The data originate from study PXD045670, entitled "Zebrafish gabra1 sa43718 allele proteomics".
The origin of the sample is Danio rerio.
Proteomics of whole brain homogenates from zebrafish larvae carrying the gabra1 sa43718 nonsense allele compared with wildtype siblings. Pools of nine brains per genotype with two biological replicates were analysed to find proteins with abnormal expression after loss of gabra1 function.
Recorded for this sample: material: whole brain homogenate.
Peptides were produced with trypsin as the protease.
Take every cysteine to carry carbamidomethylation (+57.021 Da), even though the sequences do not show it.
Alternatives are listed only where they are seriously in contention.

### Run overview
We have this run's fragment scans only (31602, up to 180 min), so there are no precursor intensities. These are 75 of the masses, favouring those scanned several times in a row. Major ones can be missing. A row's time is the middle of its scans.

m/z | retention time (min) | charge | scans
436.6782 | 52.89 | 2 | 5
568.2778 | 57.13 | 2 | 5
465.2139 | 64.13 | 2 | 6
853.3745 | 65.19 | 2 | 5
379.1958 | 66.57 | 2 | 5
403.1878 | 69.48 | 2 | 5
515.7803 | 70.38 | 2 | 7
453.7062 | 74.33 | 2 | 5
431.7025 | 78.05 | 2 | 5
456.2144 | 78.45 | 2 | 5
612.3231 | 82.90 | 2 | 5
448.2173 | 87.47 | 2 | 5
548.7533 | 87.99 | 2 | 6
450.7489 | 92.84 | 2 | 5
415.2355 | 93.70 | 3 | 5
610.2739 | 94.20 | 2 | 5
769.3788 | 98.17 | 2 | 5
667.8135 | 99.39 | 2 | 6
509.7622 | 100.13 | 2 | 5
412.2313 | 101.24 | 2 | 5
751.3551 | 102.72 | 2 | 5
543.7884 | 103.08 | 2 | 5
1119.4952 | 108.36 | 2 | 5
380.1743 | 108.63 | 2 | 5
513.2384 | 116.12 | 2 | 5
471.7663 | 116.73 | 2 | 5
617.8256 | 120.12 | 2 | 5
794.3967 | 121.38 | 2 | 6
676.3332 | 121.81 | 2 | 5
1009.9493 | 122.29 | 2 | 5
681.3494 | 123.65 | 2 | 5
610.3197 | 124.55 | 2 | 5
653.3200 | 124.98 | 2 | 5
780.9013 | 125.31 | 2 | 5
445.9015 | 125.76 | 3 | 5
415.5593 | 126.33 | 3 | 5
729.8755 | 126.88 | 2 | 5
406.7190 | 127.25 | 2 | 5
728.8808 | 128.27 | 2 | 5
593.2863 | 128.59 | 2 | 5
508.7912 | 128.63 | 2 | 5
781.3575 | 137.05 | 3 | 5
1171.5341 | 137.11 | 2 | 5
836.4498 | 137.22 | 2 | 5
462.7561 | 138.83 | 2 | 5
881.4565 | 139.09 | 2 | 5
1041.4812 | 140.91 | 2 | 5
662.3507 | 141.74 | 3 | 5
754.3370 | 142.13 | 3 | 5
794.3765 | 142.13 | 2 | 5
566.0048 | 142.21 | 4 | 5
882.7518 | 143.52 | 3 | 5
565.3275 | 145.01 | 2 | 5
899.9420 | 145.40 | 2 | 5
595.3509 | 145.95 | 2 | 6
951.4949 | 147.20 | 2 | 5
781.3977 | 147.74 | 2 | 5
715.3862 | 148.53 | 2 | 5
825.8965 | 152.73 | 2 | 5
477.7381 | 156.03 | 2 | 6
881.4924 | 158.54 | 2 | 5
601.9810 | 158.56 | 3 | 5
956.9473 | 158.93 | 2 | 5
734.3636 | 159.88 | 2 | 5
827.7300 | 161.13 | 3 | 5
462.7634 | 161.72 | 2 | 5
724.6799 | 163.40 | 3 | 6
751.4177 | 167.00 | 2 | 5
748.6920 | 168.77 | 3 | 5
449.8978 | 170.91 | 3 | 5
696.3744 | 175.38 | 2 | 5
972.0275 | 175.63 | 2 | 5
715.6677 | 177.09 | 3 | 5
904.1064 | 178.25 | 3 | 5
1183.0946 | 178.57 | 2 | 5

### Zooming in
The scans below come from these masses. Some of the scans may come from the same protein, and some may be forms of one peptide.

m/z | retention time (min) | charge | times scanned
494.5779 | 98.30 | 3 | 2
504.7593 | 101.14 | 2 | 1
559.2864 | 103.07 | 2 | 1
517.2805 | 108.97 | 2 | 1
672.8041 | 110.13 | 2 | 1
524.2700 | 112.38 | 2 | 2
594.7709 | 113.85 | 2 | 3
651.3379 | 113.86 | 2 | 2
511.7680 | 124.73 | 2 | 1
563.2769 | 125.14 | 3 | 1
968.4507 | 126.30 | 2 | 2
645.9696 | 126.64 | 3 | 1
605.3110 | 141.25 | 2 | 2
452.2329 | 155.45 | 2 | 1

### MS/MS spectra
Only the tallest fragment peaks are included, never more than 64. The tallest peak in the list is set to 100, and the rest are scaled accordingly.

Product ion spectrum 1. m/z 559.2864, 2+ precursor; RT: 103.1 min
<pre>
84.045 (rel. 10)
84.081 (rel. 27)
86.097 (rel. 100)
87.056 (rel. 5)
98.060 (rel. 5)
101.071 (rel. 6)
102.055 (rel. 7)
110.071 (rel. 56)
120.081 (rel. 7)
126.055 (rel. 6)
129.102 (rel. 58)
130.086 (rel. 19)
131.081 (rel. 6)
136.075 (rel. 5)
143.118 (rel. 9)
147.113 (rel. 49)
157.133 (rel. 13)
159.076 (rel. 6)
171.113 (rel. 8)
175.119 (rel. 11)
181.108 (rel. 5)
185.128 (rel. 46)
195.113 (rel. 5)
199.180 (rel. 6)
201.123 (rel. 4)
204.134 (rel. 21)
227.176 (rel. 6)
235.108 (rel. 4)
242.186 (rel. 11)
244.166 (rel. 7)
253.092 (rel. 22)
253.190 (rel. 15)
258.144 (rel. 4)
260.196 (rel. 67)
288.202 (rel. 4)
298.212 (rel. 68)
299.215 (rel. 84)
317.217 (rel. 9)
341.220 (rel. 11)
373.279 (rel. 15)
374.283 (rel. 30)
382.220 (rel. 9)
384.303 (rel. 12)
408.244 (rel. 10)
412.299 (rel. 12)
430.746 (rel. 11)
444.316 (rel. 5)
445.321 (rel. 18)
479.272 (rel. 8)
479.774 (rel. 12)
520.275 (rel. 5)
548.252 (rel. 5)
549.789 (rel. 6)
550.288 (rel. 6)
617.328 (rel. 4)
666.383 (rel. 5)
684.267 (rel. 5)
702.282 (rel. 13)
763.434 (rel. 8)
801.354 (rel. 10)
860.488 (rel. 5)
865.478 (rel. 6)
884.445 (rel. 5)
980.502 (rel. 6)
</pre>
Labelled peaks: 147.113 y1+; 204.134 y2+; 317.217 y3+; 865.478 y8+; 980.502 y9+; 253.092 b2+; 702.282 b6+; 801.354 b7+; 129.102 y1-H2O+; 130.086 y1-NH3+; 684.267 b6-H2O+; 84.081 imm(K-NH3); 86.097 imm(L/I); 87.056 imm(N); 110.071 imm(H); 136.075 imm(Y)
Candidates:
1. HDYATNVLGK, almost certain, 99%

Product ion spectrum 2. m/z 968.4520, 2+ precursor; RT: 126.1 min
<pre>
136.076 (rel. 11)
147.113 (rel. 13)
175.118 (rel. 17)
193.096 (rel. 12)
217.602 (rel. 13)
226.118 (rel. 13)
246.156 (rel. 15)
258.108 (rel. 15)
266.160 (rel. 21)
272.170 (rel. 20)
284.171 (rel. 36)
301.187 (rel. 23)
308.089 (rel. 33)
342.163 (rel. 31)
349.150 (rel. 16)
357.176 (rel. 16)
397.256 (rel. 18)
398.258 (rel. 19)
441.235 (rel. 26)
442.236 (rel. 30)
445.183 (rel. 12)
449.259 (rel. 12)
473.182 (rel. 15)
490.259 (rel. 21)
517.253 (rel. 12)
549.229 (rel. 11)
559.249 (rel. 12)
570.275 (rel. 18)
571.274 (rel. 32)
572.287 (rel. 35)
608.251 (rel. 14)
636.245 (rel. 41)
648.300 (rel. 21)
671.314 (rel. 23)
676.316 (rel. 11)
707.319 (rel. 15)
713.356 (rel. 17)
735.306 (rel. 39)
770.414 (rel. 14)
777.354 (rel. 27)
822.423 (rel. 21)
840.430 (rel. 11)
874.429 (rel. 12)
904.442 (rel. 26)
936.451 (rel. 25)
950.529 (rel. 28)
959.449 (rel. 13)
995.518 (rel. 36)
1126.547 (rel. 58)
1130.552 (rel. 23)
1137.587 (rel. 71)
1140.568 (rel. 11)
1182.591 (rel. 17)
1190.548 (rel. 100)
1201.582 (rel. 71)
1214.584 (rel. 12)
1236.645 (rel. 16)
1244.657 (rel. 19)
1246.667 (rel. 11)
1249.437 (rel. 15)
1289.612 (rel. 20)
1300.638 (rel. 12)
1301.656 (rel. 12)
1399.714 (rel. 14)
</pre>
Labelled peaks: 175.118 y1+; 676.316 y5+; 777.354 y6+; 1201.582 y10+; 1300.638 y11+; 473.182 b4+; 636.245 b5+; 735.306 b6+; 713.356 y6-CH4SO+; 1137.587 y10-CH4SO+; 1399.714 y12-CH4SO+; 671.314 b6-CH4SO+; 571.274 b10-H2O++; 445.183 a4+; 608.251 a5+; 707.319 a6+; 936.451 precursor-CH4SO++; 959.449 precursor-H2O++; 136.076 imm(Y)
Candidates:
1. TM[Oxidation]SHYVPVLDTPEM[Oxidation]QR, highly likely, 90%
Looks chimeric with: AAVDAGYVPNDM[Oxidation]QVGQTGK, 2+, precursor 968.96. Ions: 147.113 y1+; 357.176 b4+; 490.259 y5+; 648.300 b7+; 1190.548 y11+; 1289.612 y12+

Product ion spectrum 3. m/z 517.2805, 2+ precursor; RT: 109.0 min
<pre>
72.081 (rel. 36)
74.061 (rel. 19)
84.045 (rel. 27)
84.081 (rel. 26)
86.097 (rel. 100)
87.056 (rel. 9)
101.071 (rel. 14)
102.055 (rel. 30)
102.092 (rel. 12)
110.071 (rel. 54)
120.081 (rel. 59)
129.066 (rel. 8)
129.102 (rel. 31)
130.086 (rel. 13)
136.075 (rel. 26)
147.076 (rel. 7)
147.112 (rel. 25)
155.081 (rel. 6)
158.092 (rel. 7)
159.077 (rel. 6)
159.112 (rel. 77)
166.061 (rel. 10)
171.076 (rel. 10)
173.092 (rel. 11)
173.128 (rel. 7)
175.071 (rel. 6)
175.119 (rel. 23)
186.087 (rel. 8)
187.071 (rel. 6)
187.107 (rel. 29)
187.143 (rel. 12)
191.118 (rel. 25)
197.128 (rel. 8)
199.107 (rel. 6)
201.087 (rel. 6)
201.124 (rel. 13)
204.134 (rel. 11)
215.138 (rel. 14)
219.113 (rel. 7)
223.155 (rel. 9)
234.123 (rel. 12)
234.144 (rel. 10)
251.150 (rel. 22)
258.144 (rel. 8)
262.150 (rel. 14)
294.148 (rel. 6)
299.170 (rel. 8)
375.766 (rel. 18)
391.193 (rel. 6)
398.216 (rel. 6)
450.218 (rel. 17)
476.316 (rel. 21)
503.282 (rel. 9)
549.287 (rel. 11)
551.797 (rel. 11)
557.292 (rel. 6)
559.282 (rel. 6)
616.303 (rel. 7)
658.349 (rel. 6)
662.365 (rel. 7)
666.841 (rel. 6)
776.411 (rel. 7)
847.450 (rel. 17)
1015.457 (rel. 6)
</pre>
Labelled peaks: 147.112 y1+; 234.144 y2+; 450.218 y4+; 549.287 y5+; 662.365 y6+; 776.411 y7+; 847.450 y8+; 187.107 b2+; 258.144 b3+; 129.102 y1-H2O+; 130.086 y1-NH3+; 159.112 a2+; 299.170 int(ANL); 72.081 imm(V); 84.045 imm(E-H2O); 84.081 imm(K-NH3); 86.097 imm(L/I); 87.056 imm(N); 102.055 imm(E)
Candidates:
1. SVANLVSESK, almost certain, 99%

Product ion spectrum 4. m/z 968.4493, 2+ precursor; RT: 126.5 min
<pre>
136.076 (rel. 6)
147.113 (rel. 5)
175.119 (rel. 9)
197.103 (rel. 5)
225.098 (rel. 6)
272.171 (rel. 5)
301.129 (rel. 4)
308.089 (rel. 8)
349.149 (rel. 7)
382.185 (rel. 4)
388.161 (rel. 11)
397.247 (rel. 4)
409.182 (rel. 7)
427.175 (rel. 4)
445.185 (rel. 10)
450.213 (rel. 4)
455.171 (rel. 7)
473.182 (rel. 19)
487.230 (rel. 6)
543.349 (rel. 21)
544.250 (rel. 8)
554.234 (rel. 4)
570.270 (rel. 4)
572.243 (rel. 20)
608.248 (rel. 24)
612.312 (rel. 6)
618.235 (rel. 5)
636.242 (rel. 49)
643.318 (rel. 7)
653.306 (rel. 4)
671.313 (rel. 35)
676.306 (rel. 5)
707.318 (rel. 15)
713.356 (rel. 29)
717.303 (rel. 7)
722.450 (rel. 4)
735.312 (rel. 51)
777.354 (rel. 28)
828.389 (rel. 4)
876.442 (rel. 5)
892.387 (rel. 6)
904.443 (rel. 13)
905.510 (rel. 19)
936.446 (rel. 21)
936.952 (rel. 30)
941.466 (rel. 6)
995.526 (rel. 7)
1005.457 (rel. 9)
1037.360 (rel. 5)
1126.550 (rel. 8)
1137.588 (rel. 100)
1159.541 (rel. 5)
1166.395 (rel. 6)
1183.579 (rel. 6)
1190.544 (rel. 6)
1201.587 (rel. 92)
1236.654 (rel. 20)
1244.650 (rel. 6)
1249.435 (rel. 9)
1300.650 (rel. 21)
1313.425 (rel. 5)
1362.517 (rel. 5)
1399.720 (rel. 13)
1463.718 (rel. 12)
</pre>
The same precursor as scan 2 and at about the same time. The peaks in common include that scan's b4+, b5+, b6+, y1+, y5+, y6+, y10+ and y11+.
Labelled peaks: 175.119 y1+; 450.213 y3+; 676.306 y5+; 777.354 y6+; 892.387 y7+; 1005.457 y8+; 1201.587 y10+; 1300.650 y11+; 1463.718 y12+; 473.182 b4+; 636.242 b5+; 735.312 b6+; 1159.541 b10+; 612.312 y5-CH4SO+; 713.356 y6-CH4SO+; 828.389 y7-CH4SO+; 941.466 y8-CH4SO+; 544.250 y9-NH3++; 1137.588 y10-CH4SO+; 1183.579 y10-H2O+; 1236.654 y11-CH4SO+; 1399.720 y12-CH4SO+; 409.182 b4-CH4SO+; 455.171 b4-H2O+; 572.243 b5-CH4SO+; 618.235 b5-H2O+; 671.313 b6-CH4SO+; 717.303 b6-H2O+; 445.185 a4+; 608.248 a5+; 707.318 a6+; 936.446 precursor-CH4SO++; 388.161 int(SHY); 487.230 int(SHYV); 136.076 imm(Y); 936.952 precursor-CH4SO++ iso1
Candidates:
1. TM[Oxidation]SHYVPVLDTPEM[Oxidation]QR, almost certain, 99%

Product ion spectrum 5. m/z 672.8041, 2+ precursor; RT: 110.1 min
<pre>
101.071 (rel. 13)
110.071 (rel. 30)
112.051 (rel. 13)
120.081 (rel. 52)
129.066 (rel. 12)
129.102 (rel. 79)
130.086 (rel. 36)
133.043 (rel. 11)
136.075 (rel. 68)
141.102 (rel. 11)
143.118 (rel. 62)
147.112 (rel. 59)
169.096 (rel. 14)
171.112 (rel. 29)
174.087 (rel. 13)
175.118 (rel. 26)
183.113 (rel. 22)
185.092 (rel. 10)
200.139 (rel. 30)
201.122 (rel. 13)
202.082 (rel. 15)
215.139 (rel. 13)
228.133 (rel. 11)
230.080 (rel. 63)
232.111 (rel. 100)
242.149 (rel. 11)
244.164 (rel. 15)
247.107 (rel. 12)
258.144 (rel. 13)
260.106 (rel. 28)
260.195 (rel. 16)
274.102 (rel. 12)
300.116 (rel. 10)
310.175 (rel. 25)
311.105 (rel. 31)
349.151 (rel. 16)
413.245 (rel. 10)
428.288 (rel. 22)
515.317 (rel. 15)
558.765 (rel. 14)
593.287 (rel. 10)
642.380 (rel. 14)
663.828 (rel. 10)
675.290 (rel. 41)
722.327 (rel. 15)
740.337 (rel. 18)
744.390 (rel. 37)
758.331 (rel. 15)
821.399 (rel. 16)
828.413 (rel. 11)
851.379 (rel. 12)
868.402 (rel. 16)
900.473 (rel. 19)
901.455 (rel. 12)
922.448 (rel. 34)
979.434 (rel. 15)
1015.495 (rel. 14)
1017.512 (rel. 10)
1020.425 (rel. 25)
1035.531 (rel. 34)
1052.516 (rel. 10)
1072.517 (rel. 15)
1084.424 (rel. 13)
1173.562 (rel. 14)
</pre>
Labelled peaks: 147.112 y1+; 310.175 y2+; 740.337 y6+; 868.402 y7+; 202.082 b2+; 349.151 b3+; 129.102 y1-H2O+; 130.086 y1-NH3+; 722.327 y6-H2O+; 851.379 y7-NH3+; 979.434 y8-NH3+; 174.087 a2+; 101.071 imm(Q); 120.081 imm(F); 136.075 imm(Y)
Candidates:
1. NSFQQSDVEYK, almost certain, 99%
Looks chimeric with: YM[Oxidation]LTVENSSGTK, 2+, precursor 673.32. Ions: 311.105 b2+; 593.287 y6+; 821.399 y8+; 922.448 y9+; 1035.531 y10+

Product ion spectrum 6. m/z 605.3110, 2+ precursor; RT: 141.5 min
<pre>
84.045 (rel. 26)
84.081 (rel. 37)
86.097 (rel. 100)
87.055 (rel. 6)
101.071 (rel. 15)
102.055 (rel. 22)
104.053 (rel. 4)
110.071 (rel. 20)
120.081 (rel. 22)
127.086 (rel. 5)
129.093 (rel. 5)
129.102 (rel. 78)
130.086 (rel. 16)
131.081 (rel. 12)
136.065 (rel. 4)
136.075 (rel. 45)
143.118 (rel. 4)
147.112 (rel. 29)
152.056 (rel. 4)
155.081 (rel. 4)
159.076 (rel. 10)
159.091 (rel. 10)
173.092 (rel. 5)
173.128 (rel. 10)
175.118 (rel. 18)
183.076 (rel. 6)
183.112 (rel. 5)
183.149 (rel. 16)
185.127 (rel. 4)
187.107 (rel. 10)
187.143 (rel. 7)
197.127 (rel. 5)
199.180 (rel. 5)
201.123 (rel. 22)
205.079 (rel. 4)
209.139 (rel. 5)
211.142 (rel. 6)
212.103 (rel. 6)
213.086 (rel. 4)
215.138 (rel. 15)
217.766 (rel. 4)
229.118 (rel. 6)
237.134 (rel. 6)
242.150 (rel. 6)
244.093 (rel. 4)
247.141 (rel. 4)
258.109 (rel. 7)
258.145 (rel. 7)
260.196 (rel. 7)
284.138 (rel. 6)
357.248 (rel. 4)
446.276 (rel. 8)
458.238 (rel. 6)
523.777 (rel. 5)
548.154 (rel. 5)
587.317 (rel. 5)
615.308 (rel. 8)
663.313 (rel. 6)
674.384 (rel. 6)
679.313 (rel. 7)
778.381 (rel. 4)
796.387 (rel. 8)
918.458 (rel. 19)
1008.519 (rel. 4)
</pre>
Labelled peaks: 147.112 y1+; 260.196 y2+; 446.276 y3+; 674.384 y5+; 918.458 y7+; 523.777 y8++; 129.102 y1-H2O+; 130.086 y1-NH3+; 84.045 imm(E-H2O); 84.081 imm(K-NH3); 86.097 imm(L/I); 102.055 imm(E); 136.075 imm(Y); 159.091 imm(W)
Candidates:
1. YKEDLDWIK, almost certain, 99%

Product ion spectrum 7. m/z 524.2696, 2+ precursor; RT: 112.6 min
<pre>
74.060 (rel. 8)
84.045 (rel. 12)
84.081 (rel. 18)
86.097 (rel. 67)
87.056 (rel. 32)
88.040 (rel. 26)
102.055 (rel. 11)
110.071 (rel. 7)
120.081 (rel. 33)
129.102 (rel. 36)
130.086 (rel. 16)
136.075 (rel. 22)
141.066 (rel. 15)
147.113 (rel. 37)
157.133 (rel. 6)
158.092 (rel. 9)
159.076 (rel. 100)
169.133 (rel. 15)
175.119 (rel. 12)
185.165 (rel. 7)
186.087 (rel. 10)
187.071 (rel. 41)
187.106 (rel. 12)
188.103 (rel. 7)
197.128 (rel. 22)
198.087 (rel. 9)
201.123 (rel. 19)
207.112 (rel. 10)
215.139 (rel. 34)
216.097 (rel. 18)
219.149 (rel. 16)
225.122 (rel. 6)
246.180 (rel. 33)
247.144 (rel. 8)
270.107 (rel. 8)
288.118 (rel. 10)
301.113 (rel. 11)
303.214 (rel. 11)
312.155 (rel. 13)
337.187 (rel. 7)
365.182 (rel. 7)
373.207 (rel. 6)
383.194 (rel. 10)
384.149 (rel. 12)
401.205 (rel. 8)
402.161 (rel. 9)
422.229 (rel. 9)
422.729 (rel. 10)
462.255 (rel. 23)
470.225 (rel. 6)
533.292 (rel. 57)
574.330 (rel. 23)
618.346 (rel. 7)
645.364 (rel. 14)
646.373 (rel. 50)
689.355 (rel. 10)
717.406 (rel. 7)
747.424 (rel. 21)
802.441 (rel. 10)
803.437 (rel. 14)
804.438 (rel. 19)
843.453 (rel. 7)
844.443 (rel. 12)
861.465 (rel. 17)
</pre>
Labelled peaks: 147.113 y1+; 246.180 y2+; 462.255 y4+; 533.292 y5+; 646.373 y6+; 747.424 y7+; 861.465 y8+; 187.071 b2+; 301.113 b3+; 402.161 b4+; 129.102 y1-H2O+; 130.086 y1-NH3+; 843.453 y8-H2O+; 844.443 y8-NH3+; 422.229 y8-H2O++; 384.149 b4-H2O+; 88.040 a1+; 159.076 a2+; 158.092 int(AN-CO); 186.087 int(AN); 188.103 int(NT-CO); 197.128 int(TL-H2O); 198.087 int(NT-H2O); 215.139 int(TL); 216.097 int(NT); 270.107 int(ASE-H2O); 288.118 int(ASE); 373.207 int(TLAS); 401.205 int(LASE); 74.060 imm(T); 84.045 imm(E-H2O); 84.081 imm(K-NH3); 86.097 imm(L/I); 87.056 imm(N); 102.055 imm(E); 422.729 y8-H2O++ iso1
Candidates:
1. DANTLASEVK, almost certain, 99%

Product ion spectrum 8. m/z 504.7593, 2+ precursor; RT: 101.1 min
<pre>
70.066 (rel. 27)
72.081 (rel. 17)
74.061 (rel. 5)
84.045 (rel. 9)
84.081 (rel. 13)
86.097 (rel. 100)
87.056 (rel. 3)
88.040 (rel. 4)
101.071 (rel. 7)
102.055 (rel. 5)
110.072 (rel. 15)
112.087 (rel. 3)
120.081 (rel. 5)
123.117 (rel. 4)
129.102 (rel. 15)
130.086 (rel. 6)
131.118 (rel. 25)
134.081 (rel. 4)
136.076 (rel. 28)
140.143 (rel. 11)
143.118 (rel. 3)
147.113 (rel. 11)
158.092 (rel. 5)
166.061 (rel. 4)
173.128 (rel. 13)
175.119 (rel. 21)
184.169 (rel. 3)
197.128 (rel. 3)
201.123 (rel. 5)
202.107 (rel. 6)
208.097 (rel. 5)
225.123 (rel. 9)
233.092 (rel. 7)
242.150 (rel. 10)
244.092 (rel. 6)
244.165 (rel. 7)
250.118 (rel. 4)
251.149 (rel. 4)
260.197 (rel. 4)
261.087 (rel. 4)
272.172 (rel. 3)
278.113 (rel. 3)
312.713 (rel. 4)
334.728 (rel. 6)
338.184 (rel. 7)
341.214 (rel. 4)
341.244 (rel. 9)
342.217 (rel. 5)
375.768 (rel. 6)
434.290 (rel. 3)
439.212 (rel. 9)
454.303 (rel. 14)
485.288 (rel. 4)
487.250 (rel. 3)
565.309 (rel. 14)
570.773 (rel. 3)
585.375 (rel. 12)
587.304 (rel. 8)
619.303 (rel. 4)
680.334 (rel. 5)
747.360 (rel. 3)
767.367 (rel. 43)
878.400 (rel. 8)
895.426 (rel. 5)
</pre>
Labelled peaks: 175.119 y1+; 338.184 y2+; 565.309 y4+; 680.334 y5+; 767.367 y6+; 895.426 y7+; 242.150 b2+; 158.092 y1-NH3+; 878.400 y7-NH3+; 439.212 y7-H2O++; 225.123 b2-NH3+; 84.045 imm(Q-NH3); 86.097 imm(L/I); 87.056 imm(N); 88.040 imm(D); 101.071 imm(Q); 112.087 imm(R-NH3); 136.076 imm(Y)
Candidates:
1. LQSDNLYR, almost certain, 99%

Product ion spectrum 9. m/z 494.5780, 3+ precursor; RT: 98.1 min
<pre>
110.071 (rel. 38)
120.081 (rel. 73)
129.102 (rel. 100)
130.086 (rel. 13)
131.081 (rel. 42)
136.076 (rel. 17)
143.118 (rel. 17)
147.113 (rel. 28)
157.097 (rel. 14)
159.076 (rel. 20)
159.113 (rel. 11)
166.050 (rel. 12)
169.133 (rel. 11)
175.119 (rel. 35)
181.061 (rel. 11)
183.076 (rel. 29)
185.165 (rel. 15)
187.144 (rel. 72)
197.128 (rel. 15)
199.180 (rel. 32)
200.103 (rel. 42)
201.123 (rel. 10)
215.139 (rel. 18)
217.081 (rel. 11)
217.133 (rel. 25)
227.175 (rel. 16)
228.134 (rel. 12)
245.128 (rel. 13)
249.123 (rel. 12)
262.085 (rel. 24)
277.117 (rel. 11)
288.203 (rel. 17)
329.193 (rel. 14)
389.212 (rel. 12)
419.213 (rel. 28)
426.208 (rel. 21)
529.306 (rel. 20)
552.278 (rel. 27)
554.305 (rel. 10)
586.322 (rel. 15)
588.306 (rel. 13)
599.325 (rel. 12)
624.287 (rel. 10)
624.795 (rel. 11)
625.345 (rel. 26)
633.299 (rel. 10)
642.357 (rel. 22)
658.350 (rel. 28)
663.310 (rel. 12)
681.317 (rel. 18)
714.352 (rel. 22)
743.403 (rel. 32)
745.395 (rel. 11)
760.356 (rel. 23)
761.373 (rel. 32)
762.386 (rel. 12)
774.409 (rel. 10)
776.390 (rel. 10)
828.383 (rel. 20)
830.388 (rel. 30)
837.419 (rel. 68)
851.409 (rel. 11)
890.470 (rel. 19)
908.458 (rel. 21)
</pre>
Labelled peaks: 175.119 y1+; 288.203 y2+; 554.305 y4+; 625.345 y5+; 837.419 y7+; 419.213 y7++; 908.458 y8+; 200.103 b2+; 633.299 y11-NH3++; 183.076 b2-NH3+; 663.310 int(PDAHEI); 110.071 imm(H)
Candidates:
1. AQINM[Oxidation]APDAHEIR, almost certain, 99%

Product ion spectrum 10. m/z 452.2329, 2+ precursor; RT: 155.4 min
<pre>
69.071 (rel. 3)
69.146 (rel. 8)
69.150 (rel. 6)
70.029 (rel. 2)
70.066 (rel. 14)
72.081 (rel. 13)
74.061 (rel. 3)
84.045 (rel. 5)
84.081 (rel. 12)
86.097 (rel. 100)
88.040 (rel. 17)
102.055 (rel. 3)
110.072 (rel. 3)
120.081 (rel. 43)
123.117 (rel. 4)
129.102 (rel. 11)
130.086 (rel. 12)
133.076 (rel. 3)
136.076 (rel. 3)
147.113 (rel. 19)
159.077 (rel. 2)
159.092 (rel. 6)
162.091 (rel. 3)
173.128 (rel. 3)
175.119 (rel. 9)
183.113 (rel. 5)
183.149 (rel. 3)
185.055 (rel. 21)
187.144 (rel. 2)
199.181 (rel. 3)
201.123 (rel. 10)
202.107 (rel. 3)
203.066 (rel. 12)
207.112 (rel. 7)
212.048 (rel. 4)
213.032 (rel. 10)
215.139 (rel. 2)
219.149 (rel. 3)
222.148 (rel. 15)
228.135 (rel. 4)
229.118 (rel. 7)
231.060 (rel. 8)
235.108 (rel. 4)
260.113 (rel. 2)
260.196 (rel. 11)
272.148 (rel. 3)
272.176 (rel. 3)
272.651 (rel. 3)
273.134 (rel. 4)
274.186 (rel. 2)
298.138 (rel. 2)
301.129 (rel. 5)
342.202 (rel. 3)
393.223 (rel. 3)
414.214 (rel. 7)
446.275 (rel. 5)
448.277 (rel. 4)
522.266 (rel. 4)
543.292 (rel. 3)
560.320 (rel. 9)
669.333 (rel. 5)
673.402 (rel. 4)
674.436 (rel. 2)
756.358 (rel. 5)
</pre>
Labelled peaks: 147.113 y1+; 260.196 y2+; 446.275 y3+; 560.320 y4+; 673.402 y5+; 231.060 b2+; 129.102 y1-H2O+; 130.086 y1-NH3+; 543.292 y4-NH3+; 272.148 y4-NH3++; 88.040 a1+; 203.066 a2+; 201.123 int(DL-CO); 228.135 int(LN); 229.118 int(DL); 273.134 int(NW-CO); 301.129 int(NW); 414.214 int(LNW); 84.081 imm(K-NH3); 86.097 imm(L/I); 159.092 imm(W)
Candidates:
1. DDLNWLK, almost certain, 99%

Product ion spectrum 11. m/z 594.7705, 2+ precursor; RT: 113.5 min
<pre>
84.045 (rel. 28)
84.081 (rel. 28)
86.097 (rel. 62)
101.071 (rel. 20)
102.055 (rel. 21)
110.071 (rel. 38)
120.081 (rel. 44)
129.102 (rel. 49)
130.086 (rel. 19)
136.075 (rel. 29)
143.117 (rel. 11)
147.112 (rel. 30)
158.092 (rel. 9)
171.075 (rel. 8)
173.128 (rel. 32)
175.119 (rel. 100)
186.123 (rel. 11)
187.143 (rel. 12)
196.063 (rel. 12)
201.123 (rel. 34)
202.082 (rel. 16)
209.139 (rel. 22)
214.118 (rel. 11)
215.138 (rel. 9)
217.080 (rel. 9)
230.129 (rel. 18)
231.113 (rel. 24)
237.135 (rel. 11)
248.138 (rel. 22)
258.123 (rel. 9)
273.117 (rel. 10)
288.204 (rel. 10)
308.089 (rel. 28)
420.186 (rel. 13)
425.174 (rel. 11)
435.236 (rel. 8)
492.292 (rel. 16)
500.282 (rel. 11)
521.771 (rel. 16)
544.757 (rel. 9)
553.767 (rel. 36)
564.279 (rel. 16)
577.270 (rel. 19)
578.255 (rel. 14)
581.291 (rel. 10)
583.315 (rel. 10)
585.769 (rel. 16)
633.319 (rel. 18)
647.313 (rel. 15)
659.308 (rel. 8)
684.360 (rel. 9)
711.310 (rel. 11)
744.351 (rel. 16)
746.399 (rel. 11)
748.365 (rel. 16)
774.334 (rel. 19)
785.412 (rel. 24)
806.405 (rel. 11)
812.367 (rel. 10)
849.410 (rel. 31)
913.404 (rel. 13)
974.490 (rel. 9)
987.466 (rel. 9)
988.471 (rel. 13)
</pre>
Labelled peaks: 175.119 y1+; 435.236 y3+; 564.279 y4+; 711.310 y5+; 812.367 y6+; 913.404 y7+; 158.092 y1-NH3+; 500.282 y4-CH4SO+; 647.313 y5-CH4SO+; 748.365 y6-CH4SO+; 849.410 y7-CH4SO+; 258.123 b2-H2O+; 101.071 a1+; 248.138 a2+; 585.769 precursor-H2O++; 84.045 imm(E-H2O); 86.097 imm(L/I); 102.055 imm(E); 120.081 imm(F)
Candidates:
1. QFTTM[Oxidation]ELM[Oxidation]R, almost certain, 99%

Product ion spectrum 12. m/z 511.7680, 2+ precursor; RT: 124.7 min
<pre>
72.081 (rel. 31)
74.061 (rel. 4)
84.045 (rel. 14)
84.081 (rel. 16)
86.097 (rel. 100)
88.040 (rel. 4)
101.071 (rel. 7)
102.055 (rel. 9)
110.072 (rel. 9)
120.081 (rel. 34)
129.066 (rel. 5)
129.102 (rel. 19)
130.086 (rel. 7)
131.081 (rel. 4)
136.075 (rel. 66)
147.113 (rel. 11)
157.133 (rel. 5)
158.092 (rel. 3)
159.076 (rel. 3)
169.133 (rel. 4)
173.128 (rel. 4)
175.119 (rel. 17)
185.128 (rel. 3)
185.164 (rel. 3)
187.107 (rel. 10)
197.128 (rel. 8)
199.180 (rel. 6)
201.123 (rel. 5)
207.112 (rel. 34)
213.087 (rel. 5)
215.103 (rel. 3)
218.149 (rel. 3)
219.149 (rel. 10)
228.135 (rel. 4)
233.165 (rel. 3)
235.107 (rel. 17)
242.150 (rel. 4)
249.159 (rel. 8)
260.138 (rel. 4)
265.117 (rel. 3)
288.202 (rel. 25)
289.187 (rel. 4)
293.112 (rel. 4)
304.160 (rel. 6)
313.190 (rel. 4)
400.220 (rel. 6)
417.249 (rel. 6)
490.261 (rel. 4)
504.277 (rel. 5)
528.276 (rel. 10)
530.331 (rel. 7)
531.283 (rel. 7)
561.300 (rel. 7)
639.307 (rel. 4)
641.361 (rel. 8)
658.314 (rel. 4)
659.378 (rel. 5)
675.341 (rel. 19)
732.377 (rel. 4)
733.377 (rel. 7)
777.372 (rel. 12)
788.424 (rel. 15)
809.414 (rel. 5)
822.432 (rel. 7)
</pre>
Labelled peaks: 175.119 y1+; 288.202 y2+; 490.261 y4+; 561.300 y5+; 675.341 y6+; 788.424 y7+; 235.107 b2+; 158.092 y1-NH3+; 658.314 y6-NH3+; 207.112 a2+; 131.081 int(AS-CO); 159.076 int(AS); 228.135 int(LN); 86.097 imm(L/I); 88.040 imm(D); 136.075 imm(Y)
Candidates:
1. AYLNASDLR, almost certain, 99%
Looks chimeric with: KAEAQLAYELQAAK, 3+, precursor 511.95. Ions: 147.113 y1+; 218.149 y2+; 289.187 y3+; 400.220 b4+; 528.276 b5+; 530.331 y5+; 641.361 b6+; 822.432 y7+

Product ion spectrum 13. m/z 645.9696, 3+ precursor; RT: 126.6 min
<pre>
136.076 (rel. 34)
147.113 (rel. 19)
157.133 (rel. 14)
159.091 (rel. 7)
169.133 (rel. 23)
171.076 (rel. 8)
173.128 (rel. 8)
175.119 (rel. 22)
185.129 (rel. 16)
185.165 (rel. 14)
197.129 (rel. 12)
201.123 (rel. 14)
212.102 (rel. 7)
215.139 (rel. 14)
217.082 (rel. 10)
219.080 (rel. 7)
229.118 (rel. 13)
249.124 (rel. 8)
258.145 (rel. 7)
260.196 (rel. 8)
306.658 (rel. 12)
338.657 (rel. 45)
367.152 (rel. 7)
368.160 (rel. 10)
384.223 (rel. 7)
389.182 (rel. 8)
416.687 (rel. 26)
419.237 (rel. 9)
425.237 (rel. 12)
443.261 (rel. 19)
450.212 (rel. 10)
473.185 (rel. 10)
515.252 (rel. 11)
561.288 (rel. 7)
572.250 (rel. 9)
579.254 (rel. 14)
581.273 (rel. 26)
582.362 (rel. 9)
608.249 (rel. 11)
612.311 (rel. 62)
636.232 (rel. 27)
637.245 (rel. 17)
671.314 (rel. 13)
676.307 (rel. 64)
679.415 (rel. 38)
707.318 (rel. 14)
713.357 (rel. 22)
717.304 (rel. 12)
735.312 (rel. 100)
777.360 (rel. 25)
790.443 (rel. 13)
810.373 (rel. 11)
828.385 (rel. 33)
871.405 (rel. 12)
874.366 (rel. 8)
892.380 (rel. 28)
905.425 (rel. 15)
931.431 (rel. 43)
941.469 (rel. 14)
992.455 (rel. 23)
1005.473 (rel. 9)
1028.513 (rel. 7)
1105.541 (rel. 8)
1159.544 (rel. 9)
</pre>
Same neutral mass as scan 2, at another charge. Shared peaks include that scan's b4+, b6+, y1+, y5+ and y6+.
Labelled peaks: 175.119 y1+; 450.212 y3+; 579.254 y4+; 676.307 y5+; 338.657 y5++; 777.360 y6+; 389.182 y6++; 892.380 y7+; 1005.473 y8+; 473.185 b4+; 735.312 b6+; 368.160 b6++; 416.687 b7++; 931.431 b8+; 1159.544 b10+; 612.311 y5-CH4SO+; 306.658 y5-CH4SO++; 713.357 y6-CH4SO+; 828.385 y7-CH4SO+; 874.366 y7-H2O+; 941.469 y8-CH4SO+; 671.314 b6-CH4SO+; 717.304 b6-H2O+; 707.318 a6+; 169.133 int(VP-CO); 197.129 int(VP); 201.123 int(LD-CO); 217.082 int(DT); 229.118 int(LD); 425.237 int(PVLD); 136.076 imm(Y)
Candidates:
1. TM[Oxidation]SHYVPVLDTPEM[Oxidation]QR, almost certain, 99%

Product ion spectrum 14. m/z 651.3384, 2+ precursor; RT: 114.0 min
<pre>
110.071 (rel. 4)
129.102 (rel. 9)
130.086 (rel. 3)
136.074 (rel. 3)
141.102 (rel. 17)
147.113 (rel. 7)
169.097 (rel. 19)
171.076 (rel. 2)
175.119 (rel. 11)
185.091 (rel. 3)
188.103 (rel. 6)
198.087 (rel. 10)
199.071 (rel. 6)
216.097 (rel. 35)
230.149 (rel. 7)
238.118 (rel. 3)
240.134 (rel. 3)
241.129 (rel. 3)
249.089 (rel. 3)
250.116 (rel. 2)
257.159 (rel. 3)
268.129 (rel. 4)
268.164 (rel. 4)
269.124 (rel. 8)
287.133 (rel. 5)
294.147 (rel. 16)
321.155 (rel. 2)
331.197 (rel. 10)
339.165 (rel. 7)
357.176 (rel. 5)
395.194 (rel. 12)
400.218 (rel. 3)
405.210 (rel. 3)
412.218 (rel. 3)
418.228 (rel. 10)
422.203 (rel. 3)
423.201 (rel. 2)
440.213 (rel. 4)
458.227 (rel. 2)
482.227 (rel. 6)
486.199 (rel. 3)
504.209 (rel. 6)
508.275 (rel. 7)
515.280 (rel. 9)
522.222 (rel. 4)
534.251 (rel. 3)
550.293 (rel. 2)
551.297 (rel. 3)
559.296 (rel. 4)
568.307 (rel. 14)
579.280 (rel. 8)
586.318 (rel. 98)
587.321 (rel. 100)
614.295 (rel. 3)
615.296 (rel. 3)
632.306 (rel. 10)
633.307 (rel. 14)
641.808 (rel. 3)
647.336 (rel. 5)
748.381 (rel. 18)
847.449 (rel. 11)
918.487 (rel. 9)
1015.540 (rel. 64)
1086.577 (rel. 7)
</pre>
Labelled peaks: 175.119 y1+; 405.210 y3+; 534.251 y4+; 647.336 y5+; 748.381 y6+; 847.449 y7+; 918.487 y8+; 1015.540 y9+; 508.275 y9++; 1086.577 y10+; 216.097 b2+; 287.133 b3+; 198.087 b2-H2O+; 199.071 b2-NH3+; 269.124 b3-H2O+; 188.103 a2+; 240.134 int(APA); 268.164 int(PAV)
Candidates:
1. NTAPAVTIETER, almost certain, 99%

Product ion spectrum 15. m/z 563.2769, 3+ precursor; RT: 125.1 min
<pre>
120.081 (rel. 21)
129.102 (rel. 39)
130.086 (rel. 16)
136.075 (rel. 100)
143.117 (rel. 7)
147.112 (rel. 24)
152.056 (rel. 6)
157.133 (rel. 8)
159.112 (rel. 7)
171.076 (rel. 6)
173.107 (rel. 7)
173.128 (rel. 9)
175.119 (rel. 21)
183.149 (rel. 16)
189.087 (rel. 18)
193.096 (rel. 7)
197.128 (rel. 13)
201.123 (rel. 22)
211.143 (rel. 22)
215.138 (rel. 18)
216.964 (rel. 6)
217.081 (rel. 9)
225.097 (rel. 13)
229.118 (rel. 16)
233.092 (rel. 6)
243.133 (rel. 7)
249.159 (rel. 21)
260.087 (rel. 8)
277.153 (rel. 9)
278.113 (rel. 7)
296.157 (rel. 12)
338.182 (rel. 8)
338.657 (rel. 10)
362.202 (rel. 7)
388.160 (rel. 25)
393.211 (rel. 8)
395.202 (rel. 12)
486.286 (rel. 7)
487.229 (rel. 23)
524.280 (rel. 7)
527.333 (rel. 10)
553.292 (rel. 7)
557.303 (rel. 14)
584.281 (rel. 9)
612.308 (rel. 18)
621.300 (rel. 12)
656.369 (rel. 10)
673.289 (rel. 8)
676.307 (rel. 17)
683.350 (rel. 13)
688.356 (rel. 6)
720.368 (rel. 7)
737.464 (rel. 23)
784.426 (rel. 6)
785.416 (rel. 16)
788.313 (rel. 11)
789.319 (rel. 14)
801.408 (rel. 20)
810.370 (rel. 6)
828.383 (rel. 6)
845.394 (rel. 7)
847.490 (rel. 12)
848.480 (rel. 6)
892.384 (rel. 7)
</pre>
Against scan 4, the neutral mass is about 248.08 Da lighter. The peaks in common include that scan's y1+, y5+ and y7+. Moved by the same mass: that scan's b5+ to 388.160 (b3+ here), b6+ to 487.229 (b4+ here).
Labelled peaks: 175.119 y1+; 676.307 y5+; 338.657 y5++; 892.384 y7+; 225.097 b2+; 388.160 b3+; 487.229 b4+; 584.281 b5+; 683.350 b6+; 612.308 y5-CH4SO+; 828.383 y7-CH4SO+; 136.075 imm(Y)
Candidates:
1. SHYVPVLDTPEM[Oxidation]QR, highly likely, 85%
2. SHYVPVLDTP[Oxidation]EMQR, less likely, 15%

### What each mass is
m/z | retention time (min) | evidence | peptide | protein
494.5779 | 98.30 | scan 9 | AQINM[Oxidation]APDAHEIR | neb
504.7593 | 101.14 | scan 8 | LQSDNLYR | neb
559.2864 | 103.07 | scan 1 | HDYATNVLGK | neb
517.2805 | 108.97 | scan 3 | SVANLVSESK | neb
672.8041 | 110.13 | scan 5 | NSFQQSDVEYK | neb
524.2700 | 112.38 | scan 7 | DANTLASEVK | neb
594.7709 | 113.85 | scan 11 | QFTTM[Oxidation]ELM[Oxidation]R | psmd12
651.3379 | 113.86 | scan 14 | NTAPAVTIETER | neb
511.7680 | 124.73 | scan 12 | AYLNASDLR | neb
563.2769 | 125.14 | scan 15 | SHYVPVLDTPEM[Oxidation]QR (site uncertain) | neb
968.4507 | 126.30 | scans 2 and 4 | TM[Oxidation]SHYVPVLDTPEM[Oxidation]QR | neb
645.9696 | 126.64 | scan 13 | TM[Oxidation]SHYVPVLDTPEM[Oxidation]QR | neb
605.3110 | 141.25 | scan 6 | YKEDLDWIK | neb
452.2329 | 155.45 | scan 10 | DDLNWLK | neb

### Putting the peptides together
- Scans 1, 2, 3, 4, 5, 6, 7, 8, 9, 10, 12, 13, 14 and 15: 12 peptides of Nebulin isoform X1 (neb, A0AC58GGB3). These scans cover residues 4574-4580, 4601-4608, 4644-4665, 4984-4992, 5063-5071, 5246-5258, 5298-5308, 5367-5376, 5578-5587 and 5847-5862 of its 6327 residues.